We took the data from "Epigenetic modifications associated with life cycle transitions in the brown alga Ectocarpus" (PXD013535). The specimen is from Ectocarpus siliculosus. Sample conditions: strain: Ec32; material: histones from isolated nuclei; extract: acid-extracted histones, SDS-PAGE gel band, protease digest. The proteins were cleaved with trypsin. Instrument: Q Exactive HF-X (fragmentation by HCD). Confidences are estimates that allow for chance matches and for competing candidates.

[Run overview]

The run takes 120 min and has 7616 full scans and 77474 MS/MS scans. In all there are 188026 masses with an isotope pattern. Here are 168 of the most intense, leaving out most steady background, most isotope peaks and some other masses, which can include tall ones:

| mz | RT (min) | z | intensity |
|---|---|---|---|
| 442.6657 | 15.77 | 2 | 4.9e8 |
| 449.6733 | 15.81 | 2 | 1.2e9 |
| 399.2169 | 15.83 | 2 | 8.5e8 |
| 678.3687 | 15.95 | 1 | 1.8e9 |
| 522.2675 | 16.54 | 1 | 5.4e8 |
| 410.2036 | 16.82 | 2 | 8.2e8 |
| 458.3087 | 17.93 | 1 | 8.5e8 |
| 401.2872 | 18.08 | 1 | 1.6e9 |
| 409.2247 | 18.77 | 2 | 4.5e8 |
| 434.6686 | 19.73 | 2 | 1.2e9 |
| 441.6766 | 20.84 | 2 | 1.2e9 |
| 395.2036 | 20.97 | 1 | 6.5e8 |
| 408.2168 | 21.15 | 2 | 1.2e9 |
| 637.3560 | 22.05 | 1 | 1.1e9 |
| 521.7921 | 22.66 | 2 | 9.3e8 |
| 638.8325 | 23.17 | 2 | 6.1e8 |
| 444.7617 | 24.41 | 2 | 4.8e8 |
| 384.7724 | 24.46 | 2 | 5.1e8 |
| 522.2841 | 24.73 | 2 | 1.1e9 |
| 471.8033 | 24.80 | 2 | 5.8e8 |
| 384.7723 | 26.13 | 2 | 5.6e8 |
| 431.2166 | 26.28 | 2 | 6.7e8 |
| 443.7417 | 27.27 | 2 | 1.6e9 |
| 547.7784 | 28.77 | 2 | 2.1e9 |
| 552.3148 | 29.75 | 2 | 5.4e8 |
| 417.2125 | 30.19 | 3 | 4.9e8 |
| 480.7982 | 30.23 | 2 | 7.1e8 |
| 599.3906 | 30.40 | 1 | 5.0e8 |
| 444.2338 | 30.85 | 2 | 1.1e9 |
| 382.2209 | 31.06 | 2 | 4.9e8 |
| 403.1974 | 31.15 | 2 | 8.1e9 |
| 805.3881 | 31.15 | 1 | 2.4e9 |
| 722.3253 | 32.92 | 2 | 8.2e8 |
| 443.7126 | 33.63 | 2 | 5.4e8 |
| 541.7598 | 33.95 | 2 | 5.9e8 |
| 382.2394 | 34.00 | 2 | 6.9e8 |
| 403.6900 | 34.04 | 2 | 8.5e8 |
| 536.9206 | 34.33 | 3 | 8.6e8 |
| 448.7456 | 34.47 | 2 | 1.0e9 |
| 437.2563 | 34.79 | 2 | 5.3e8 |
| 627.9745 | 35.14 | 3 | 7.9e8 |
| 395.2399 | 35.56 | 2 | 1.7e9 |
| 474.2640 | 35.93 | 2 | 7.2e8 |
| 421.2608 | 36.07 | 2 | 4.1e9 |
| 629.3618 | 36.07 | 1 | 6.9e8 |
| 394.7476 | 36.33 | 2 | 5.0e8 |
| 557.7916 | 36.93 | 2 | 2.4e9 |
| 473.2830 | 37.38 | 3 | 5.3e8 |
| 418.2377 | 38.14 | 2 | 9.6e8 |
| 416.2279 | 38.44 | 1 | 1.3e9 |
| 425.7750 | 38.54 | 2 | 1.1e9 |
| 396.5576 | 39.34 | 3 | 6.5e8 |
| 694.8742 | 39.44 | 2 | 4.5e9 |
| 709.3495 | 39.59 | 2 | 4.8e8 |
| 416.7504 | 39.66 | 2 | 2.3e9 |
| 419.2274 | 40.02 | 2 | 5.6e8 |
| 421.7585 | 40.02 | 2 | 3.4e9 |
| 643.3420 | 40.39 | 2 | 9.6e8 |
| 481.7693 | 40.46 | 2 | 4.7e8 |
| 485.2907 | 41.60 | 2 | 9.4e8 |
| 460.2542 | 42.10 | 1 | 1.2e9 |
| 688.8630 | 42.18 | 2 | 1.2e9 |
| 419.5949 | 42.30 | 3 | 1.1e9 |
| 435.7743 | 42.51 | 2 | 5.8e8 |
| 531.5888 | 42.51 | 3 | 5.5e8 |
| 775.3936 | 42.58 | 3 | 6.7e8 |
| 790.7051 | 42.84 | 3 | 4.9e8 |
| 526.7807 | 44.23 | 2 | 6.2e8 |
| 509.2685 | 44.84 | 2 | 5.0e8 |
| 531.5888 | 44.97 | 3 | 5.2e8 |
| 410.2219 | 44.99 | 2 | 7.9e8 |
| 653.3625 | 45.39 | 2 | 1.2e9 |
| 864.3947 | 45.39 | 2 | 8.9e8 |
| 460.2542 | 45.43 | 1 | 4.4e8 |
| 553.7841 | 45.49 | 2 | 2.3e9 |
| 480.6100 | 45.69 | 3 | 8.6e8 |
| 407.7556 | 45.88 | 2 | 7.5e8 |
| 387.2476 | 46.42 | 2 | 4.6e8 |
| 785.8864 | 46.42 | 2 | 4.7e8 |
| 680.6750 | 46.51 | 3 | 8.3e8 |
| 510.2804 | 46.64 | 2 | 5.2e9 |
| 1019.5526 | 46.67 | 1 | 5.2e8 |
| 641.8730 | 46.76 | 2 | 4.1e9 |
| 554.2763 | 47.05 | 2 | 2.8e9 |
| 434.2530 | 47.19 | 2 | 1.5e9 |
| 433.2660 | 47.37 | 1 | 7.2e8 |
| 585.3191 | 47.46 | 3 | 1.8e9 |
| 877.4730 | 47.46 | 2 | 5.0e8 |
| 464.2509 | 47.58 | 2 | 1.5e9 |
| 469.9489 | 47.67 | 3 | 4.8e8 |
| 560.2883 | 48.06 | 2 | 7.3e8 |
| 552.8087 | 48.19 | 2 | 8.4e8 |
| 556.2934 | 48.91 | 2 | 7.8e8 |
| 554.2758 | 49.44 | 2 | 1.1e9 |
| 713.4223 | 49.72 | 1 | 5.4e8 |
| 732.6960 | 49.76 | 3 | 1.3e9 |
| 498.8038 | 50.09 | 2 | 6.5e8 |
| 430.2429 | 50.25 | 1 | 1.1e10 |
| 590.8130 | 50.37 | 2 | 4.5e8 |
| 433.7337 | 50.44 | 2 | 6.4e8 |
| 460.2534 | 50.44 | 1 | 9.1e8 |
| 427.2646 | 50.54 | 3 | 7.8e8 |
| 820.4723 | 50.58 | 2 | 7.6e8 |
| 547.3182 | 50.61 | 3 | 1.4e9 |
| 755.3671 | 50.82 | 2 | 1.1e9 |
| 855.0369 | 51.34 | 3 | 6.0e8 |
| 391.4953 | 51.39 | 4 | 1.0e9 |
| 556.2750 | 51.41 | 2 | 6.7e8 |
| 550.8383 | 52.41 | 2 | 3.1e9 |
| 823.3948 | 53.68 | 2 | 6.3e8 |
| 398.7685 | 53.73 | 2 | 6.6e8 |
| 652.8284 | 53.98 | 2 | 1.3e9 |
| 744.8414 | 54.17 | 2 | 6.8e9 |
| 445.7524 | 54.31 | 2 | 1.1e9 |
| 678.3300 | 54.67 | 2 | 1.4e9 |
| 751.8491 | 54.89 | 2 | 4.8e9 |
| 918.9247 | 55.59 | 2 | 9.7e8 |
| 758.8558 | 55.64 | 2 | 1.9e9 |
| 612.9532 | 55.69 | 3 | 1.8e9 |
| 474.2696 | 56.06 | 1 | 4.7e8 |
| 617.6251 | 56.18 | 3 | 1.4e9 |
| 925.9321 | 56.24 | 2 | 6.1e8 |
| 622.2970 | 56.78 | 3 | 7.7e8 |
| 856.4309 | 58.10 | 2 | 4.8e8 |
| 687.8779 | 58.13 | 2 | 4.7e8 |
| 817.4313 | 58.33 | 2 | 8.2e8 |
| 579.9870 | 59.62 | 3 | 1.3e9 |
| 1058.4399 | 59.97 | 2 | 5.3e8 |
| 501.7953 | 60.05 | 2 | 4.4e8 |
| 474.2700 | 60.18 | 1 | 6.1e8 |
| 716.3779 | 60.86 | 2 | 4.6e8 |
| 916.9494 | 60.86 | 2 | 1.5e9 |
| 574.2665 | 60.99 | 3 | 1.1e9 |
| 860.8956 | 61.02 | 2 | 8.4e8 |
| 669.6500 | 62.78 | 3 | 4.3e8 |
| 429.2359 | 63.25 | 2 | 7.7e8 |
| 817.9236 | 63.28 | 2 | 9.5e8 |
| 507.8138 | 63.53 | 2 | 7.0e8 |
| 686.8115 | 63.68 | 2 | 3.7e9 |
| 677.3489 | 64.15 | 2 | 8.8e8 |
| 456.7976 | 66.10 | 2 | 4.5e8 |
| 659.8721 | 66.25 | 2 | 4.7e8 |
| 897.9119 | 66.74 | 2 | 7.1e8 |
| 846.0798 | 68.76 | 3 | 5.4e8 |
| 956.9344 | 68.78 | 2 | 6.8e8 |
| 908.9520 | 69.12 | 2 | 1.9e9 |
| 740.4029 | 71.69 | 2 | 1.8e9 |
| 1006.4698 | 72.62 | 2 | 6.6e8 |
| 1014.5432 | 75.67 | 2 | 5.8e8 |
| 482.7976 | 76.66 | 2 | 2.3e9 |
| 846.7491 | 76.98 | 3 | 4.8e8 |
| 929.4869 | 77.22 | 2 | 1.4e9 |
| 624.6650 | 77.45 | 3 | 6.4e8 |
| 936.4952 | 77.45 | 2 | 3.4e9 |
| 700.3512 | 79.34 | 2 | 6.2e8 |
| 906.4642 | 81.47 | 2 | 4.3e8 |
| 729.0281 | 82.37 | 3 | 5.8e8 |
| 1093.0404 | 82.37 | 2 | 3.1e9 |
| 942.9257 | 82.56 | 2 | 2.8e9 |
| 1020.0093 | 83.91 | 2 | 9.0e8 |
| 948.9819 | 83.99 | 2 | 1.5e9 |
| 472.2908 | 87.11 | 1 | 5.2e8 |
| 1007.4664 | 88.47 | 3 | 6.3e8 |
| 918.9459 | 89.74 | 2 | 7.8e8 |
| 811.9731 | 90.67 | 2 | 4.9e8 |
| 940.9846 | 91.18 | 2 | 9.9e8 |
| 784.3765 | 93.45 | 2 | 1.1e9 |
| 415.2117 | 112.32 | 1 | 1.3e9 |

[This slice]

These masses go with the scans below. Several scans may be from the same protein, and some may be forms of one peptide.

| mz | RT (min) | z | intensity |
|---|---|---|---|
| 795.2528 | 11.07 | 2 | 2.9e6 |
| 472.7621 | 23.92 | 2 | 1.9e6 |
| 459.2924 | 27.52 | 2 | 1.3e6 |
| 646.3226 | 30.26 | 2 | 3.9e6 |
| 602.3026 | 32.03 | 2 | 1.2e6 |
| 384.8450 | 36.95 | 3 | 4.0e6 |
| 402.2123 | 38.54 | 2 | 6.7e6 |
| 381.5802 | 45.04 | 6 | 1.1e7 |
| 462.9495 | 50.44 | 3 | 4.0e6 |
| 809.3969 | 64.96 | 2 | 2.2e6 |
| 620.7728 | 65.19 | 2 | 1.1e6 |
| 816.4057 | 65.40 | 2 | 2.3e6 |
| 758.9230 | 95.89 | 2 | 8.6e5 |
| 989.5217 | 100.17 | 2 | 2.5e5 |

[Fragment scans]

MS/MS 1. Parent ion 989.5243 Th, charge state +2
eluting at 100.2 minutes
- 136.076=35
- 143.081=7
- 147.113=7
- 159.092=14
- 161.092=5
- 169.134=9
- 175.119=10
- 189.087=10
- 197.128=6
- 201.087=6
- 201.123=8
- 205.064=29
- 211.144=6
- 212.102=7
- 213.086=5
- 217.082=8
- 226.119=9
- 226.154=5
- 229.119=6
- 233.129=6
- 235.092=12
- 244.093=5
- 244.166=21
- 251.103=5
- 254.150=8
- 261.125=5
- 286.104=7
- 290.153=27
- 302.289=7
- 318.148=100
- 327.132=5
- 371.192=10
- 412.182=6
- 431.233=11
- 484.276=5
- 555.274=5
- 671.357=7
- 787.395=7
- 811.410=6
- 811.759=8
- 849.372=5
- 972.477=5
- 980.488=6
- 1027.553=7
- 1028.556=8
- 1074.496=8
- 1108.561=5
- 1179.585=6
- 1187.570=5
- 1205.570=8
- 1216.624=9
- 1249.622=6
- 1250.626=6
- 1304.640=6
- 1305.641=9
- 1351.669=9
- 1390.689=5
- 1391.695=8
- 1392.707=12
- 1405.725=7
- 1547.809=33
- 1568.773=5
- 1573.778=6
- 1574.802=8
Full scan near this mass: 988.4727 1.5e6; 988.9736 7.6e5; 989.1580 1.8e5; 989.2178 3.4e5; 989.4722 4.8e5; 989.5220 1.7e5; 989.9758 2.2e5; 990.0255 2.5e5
ID: M[+15.9949]GLLPVTAADWTSYLVPK [0.95]
Fragment annotation: 136.076 -> imm(Y) | 143.081 -> int(AA) | 147.113 -> y1 | 159.092 -> imm(W) | 161.092 -> int(TS-CO) | 169.134 -> int(PV-CO) | 189.087 -> int(TS) | 197.128 -> int(PV) | 201.123 -> int(VT) | 205.064 -> b2 | 211.144 -> int(LP) | 226.154 -> y2-H2O | 244.166 -> y2 | 251.103 -> int(SY) | 254.150 -> b3-CH4SO | 290.153 -> a3 | 318.148 -> b3 | 431.233 -> b4 | 555.274 -> int(PVTAAD) | 1108.561 -> y9 | 1250.626 -> y11 | 1547.809 -> y14

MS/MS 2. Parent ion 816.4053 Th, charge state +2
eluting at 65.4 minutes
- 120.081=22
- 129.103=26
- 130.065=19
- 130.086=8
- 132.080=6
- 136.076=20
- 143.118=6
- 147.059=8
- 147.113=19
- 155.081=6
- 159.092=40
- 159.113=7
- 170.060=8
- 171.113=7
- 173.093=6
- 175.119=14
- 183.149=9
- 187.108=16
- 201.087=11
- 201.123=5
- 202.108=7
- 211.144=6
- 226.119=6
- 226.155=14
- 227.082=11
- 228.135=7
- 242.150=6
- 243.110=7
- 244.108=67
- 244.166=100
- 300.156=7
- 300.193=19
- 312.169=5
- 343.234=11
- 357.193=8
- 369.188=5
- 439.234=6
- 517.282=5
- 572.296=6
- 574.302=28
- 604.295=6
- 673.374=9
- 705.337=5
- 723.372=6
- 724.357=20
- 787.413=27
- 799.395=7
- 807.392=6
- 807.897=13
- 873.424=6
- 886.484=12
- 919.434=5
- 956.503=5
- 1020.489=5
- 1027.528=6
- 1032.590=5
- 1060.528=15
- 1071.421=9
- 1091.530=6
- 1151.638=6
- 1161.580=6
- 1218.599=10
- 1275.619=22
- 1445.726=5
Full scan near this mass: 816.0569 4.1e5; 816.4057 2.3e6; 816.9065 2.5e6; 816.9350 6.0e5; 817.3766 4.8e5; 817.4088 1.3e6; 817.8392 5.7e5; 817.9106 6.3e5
ID: WGLGGTC[+71.0371]VNVGC[+57.0215]IPK [0.90]
Fragment annotation: 129.103 -> y1-H2O | 130.086 -> y1-NH3 | 143.118 -> int(GL-CO) | 147.113 -> y1 | 159.092 -> imm(W) | 171.113 -> int(GL) | 183.149 -> int(IP-CO) | 211.144 -> int(IP) | 226.155 -> y2-H2O | 228.135 -> int(GLG) | 244.108 -> b2 | 244.166 -> y2 | 357.193 -> b3 | 517.282 -> y4 | 574.302 -> y5 | 673.374 -> y6 | 723.372 -> y14^2+ | 787.413 -> y7 | 807.897 -> precursor-NH3^2+ | 886.484 -> y8 | 1060.528 -> y9 | 1161.580 -> y10 | 1218.599 -> y11 | 1275.619 -> y12 | 1445.726 -> y14

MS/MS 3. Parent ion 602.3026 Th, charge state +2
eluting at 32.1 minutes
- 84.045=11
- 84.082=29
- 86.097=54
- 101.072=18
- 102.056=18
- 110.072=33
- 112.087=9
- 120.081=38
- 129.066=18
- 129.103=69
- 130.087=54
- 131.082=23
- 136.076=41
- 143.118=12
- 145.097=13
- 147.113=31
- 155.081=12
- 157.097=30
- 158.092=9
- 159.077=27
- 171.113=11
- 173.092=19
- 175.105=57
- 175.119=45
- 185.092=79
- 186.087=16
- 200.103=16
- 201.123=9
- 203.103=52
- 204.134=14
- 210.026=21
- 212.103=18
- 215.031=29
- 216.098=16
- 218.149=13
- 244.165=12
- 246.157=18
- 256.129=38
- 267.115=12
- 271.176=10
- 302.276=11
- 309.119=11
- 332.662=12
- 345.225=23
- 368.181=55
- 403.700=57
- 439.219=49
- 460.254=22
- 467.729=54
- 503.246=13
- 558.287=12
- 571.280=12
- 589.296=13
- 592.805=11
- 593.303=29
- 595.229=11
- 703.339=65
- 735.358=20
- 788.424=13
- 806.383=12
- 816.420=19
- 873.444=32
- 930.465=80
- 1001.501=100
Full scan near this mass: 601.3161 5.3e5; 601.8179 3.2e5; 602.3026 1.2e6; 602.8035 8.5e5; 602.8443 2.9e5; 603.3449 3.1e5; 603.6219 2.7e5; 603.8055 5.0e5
ID: TTAGGLNEDVAR [0.99]
Fragment annotation: 84.045 -> imm(E-H2O) | 86.097 -> imm(L/I) | 101.072 -> int(AG-CO) | 102.056 -> imm(E) | 112.087 -> imm(R-NH3) | 129.066 -> int(AG) | 143.118 -> int(GL-CO) | 145.097 -> int(TA-CO) | 155.081 -> int(TA-H2O) | 158.092 -> y1-NH3 | 171.113 -> int(GL) | 173.092 -> int(TA) | 175.119 -> y1 | 185.092 -> b2-H2O | 186.087 -> int(AGG) | 203.103 -> b2 | 246.157 -> y2 | 256.129 -> b3-H2O | 345.225 -> y3 | 460.254 -> y4 | 571.280 -> y5-H2O | 589.296 -> y5 | 593.303 -> precursor-H2O^2+ | 703.339 -> y6 | 816.420 -> y7 | 873.444 -> y8 | 930.465 -> y9 | 1001.501 -> y10

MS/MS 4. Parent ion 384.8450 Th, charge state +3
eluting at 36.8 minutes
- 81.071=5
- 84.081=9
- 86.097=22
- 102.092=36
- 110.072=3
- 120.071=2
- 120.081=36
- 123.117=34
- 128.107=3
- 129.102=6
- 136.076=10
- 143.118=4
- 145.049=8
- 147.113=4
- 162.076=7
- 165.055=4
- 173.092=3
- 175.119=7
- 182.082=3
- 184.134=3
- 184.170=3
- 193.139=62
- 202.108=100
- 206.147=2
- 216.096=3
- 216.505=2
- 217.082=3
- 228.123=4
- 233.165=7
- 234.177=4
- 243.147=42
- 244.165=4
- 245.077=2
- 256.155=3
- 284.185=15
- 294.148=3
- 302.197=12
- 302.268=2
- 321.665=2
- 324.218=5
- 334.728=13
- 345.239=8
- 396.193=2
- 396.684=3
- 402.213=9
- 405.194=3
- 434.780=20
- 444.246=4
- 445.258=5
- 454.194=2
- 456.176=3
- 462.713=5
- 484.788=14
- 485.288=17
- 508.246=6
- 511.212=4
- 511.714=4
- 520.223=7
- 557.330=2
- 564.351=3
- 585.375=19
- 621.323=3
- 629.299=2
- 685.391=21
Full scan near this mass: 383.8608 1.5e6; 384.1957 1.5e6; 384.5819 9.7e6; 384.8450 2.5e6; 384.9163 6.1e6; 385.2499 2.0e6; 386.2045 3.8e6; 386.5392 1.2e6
ID: unassigned

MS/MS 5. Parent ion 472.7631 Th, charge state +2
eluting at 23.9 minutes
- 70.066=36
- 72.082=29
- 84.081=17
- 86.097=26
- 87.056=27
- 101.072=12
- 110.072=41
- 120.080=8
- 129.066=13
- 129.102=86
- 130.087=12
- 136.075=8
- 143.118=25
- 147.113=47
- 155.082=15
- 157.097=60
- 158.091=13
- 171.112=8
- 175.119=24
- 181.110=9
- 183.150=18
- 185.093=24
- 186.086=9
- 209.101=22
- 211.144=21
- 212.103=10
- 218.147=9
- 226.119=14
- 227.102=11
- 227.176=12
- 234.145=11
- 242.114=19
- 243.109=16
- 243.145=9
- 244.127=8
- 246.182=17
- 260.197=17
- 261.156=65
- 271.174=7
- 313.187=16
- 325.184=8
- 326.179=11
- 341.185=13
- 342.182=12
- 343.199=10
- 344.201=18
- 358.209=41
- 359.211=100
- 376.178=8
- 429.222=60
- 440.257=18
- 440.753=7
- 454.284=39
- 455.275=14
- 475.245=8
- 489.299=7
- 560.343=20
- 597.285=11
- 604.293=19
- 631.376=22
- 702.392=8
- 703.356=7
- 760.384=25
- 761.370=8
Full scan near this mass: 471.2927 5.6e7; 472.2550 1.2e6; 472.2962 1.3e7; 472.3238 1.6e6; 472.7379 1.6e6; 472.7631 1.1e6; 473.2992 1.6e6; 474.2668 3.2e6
ID: GANAAAAGTLK [0.90]
Fragment annotation: 84.081 -> imm(K-NH3) | 86.097 -> imm(L/I) | 87.056 -> imm(N) | 101.072 -> a2 | 129.066 -> b2 | 129.102 -> y1-H2O | 130.087 -> y1-NH3 | 147.113 -> y1 | 243.109 -> b3 | 260.197 -> y2 | 343.199 -> y8-NH3^2+ | 489.299 -> y5 | 560.343 -> y6 | 631.376 -> y7
Probably mixed in: SPGVEVDNK, charge 2, m/z 472.74; its peaks: 185.093 -> b2 | 242.114 -> b3 | 261.156 -> y2 | 341.185 -> b4 | 604.293 -> y5 | 760.384 -> y7

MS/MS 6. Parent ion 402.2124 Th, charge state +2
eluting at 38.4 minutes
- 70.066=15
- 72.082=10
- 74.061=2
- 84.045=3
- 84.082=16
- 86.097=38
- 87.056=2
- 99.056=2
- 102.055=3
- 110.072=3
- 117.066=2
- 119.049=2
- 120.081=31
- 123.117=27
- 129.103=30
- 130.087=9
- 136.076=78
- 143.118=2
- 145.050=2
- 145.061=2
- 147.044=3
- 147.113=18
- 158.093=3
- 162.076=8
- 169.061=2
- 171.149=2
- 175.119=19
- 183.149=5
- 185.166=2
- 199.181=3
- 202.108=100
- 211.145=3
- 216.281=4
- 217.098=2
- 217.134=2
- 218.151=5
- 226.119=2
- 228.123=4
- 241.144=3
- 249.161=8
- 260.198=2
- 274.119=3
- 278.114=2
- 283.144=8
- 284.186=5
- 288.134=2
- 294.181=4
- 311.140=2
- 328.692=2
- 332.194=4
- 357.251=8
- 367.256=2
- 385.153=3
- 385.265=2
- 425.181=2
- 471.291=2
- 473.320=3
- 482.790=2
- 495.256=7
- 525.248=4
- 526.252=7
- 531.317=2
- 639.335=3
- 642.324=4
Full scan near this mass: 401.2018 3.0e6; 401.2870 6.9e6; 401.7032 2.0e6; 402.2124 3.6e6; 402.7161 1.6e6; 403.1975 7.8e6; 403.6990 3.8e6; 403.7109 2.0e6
ID: no reliable match

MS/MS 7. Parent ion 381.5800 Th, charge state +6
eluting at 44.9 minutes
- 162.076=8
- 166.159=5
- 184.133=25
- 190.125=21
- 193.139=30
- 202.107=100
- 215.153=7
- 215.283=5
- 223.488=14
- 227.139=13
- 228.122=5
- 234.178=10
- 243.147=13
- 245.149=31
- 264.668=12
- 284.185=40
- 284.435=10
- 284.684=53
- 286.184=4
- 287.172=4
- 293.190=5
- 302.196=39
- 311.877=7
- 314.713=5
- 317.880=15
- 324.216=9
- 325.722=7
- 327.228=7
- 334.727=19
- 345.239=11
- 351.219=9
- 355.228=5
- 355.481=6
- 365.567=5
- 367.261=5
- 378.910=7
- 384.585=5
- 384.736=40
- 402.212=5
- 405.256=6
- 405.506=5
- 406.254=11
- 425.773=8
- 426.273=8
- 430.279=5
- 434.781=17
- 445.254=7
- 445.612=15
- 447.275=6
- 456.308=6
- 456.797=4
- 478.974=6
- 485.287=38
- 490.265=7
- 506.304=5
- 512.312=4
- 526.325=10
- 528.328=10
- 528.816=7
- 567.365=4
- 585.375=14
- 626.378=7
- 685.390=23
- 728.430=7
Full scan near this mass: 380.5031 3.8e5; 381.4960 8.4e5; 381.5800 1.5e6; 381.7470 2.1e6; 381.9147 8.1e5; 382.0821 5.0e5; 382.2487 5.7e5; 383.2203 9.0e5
ID: unknown

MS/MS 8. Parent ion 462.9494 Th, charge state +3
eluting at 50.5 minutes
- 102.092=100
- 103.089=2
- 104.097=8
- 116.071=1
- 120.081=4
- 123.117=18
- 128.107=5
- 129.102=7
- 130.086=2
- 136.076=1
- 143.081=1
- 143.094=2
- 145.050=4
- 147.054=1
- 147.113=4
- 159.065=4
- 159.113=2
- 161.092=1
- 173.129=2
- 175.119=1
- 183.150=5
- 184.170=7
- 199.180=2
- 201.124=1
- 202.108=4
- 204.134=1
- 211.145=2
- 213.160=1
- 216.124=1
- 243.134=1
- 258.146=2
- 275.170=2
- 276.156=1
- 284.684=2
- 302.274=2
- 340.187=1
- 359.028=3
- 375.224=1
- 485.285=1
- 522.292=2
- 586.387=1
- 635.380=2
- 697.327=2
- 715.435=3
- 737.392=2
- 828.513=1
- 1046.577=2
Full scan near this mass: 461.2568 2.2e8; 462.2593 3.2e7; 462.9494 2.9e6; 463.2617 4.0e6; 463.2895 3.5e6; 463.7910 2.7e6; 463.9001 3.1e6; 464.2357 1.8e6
ID: VLKPGGTVLFVEK [0.90]
Fragment annotation: 120.081 -> imm(F) | 129.102 -> y1-H2O | 130.086 -> y1-NH3 | 147.113 -> y1 | 211.145 -> b4-NH3^2+ | 213.160 -> b2 | 258.146 -> y2-H2O | 276.156 -> y2 | 375.224 -> y3 | 522.292 -> y4 | 635.380 -> y5

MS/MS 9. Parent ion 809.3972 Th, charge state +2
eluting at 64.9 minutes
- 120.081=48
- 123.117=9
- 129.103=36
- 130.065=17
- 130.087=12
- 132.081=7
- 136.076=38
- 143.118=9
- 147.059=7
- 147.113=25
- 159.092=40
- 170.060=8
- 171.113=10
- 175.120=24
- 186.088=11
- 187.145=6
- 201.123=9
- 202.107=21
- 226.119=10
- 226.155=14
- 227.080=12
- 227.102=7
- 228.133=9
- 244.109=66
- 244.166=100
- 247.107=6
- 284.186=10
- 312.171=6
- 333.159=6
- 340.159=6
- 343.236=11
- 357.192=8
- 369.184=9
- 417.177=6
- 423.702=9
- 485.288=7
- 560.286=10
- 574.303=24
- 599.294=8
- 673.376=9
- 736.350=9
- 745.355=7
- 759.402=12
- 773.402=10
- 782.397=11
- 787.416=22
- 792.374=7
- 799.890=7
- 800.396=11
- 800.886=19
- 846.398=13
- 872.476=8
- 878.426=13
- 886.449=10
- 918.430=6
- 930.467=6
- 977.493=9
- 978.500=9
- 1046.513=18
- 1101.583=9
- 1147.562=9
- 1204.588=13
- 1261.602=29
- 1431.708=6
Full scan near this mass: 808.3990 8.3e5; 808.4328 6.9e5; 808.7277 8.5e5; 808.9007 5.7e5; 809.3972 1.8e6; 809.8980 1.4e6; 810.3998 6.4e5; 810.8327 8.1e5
Compared with scan 2, this peptide measures about 14.02 Da lighter. Recurring here: scan 2's b2, b3, y1, y2, y5, y6 and y7. Shifted by that mass: that scan's y9 to 1046.513, y10 to 1147.562, y11 to 1204.588, y12 to 1261.602, y14 to 1431.708.
ID: WGLGGTC[+57.0215]VNVGC[+57.0215]IPK [0.99]
Fragment annotation: 129.103 -> y1-H2O | 130.087 -> y1-NH3 | 143.118 -> int(GL-CO) | 147.113 -> y1 | 159.092 -> imm(W) | 171.113 -> int(GL) | 226.155 -> y2-H2O | 228.133 -> int(GLG) | 244.109 -> b2 | 244.166 -> y2 | 357.192 -> b3 | 574.303 -> y5 | 673.376 -> y6 | 787.416 -> y7 | 800.396 -> precursor-H2O^2+ | 800.886 -> precursor-NH3^2+ | 1046.513 -> y9 | 1147.562 -> y10 | 1204.588 -> y11 | 1261.602 -> y12 | 1431.708 -> y14

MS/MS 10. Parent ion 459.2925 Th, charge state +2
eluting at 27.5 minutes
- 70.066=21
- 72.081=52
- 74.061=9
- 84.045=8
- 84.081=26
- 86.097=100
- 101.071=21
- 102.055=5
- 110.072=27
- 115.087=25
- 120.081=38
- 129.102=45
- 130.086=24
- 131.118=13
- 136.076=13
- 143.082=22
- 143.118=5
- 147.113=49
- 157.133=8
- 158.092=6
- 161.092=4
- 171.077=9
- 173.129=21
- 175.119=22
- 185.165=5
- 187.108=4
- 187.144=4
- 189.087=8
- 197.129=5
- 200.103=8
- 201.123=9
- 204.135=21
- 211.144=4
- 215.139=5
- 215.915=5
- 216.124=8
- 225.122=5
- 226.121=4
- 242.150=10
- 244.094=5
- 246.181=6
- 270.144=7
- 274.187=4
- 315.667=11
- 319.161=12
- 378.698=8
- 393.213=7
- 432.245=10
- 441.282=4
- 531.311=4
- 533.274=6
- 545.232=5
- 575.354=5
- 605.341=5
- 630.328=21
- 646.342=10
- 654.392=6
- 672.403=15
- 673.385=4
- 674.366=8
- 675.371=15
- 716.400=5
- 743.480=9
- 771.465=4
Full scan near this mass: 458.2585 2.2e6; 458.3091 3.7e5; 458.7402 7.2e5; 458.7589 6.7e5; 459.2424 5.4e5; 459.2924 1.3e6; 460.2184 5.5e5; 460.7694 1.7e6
ID: none found

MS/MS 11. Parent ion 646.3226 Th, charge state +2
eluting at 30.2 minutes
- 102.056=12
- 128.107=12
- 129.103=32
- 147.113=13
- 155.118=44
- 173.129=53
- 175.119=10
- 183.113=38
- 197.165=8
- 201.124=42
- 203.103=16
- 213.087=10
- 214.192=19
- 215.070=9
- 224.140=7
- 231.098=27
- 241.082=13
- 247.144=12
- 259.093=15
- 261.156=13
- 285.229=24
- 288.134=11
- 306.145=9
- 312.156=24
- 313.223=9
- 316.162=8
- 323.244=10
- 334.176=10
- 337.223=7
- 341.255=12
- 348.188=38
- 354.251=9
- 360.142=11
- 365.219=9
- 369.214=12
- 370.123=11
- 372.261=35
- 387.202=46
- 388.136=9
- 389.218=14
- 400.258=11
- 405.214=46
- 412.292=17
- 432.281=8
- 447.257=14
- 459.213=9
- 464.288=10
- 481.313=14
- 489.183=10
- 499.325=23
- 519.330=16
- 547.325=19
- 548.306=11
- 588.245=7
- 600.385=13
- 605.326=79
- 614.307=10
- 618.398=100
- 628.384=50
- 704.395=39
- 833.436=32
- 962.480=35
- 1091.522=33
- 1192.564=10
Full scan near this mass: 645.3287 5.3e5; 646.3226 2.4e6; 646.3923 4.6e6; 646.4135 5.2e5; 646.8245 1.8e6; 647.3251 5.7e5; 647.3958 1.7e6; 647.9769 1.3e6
ID: VTEEEVGTVSGGK [0.99]
Fragment annotation: 102.056 -> imm(E) | 129.103 -> y1-H2O | 147.113 -> y1 | 173.129 -> a2 | 183.113 -> b2-H2O | 201.124 -> b2 | 261.156 -> y3 | 312.156 -> b3-H2O | 348.188 -> y4 | 360.142 -> int(TEE) | 370.123 -> int(EEE-H2O) | 388.136 -> int(EEE) | 447.257 -> y5 | 459.213 -> b4 | 489.183 -> int(TEEE) | 548.306 -> y6 | 605.326 -> y7 | 704.395 -> y8 | 833.436 -> y9 | 962.480 -> y10 | 1091.522 -> y11 | 1192.564 -> y12

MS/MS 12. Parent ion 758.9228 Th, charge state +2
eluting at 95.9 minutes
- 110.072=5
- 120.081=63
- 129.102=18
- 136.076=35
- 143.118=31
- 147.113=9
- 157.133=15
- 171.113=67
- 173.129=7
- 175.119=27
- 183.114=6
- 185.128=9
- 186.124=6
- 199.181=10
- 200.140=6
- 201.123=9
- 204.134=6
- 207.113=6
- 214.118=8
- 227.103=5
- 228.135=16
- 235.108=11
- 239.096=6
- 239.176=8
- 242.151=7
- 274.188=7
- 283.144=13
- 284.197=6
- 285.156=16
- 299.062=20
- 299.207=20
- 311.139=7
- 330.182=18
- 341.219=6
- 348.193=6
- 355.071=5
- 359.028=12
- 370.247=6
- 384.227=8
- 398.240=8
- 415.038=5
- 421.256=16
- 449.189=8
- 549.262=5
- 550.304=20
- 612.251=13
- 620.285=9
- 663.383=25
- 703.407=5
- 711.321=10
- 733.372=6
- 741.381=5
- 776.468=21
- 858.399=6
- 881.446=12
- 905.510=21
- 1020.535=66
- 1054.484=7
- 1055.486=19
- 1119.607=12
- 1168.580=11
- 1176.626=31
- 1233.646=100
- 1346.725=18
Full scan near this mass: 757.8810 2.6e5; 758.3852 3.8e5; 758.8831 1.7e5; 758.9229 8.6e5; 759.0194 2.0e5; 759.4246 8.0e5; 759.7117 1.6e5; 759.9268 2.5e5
ID: VAIGGVDELLEFVR [0.99]
Fragment annotation: 120.081 -> imm(F) | 143.118 -> a2 | 157.133 -> int(AI-CO) | 171.113 -> b2 | 175.119 -> y1 | 185.128 -> int(AI) | 214.118 -> int(GGV) | 228.135 -> int(IGG) | 242.151 -> int(AIG) | 274.188 -> y2 | 284.197 -> b3 | 341.219 -> b4 | 370.247 -> a5 | 398.240 -> b5 | 421.256 -> y3 | 550.304 -> y4 | 663.383 -> y5 | 741.381 -> b8 | 776.468 -> y6 | 905.510 -> y7 | 1020.535 -> y8 | 1119.607 -> y9 | 1176.626 -> y10 | 1233.646 -> y11 | 1346.725 -> y12

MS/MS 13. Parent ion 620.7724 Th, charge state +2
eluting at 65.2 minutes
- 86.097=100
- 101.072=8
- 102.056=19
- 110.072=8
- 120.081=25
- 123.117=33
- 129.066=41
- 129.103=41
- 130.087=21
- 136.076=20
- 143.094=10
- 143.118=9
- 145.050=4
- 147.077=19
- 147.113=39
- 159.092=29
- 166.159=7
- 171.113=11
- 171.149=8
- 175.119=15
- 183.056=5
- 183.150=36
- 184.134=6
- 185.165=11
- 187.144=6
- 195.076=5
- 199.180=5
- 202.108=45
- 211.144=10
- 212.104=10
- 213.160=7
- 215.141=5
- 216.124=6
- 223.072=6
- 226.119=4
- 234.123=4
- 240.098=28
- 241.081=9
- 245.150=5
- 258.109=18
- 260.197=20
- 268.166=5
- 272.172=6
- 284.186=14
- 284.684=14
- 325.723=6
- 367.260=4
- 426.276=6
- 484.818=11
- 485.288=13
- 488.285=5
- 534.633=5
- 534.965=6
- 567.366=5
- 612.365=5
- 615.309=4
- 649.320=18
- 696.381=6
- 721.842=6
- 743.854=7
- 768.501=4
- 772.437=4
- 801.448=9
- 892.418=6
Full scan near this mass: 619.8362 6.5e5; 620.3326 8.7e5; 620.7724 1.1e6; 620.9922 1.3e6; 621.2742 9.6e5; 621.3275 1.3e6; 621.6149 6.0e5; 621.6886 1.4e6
ID: no reliable match

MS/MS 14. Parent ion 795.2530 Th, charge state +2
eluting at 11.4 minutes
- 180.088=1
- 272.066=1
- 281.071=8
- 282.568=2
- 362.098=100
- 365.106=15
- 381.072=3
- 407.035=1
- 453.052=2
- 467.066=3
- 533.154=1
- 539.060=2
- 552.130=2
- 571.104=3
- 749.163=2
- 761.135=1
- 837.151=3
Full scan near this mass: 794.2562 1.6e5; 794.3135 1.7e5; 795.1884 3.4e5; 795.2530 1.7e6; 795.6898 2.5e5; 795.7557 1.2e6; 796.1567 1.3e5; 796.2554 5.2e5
ID: unidentified

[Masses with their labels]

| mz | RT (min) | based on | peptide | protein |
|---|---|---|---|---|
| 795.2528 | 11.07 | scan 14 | unlabelled | - |
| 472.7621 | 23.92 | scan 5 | GANAAAAGTLK | Methyltransferase type 11 domain-containing protein (D8LLP8) |
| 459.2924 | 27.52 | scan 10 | unlabelled | - |
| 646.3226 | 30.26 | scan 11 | VTEEEVGTVSGGK | Methyltransferase type 11 domain-containing protein (D8LLP8) |
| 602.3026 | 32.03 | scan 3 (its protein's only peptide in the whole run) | TTAGGLNEDVAR | Uncharacterized protein (D8LF00) (rests on one peptide) |
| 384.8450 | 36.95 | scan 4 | unlabelled | - |
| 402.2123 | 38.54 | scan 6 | unlabelled | - |
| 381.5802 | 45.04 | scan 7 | unlabelled | - |
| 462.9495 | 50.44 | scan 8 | VLKPGGTVLFVEK | Methyltransferase type 11 domain-containing protein (D8LLP8) |
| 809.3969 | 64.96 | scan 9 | WGLGGTC[+57.0215]VNVGC[+57.0215]IPK | TrxR |
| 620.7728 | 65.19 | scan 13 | unlabelled | - |
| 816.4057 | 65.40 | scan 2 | WGLGGTC[+71.0371]VNVGC[+57.0215]IPK | TrxR |
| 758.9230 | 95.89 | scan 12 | VAIGGVDELLEFVR | TrxR |
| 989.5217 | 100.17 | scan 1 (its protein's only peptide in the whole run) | M[+15.9949]GLLPVTAADWTSYLVPK | ER membrane protein complex subunit 4 (D8LRK4) (rests on one peptide) |

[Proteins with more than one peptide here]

- Scans 2, 9 and 12: 2 peptides of Thioredoxin reductase (TrxR, D8LJA3). These scans cover residues 191-204 and 346-360 of its 773 residues.
- Scans 5, 8 and 11: 3 peptides of Methyltransferase type 11 domain-containing protein (Esi_0037_0103, D8LLP8). These scans cover residues 241-251, 260-272 and 311-323 of its 350 residues.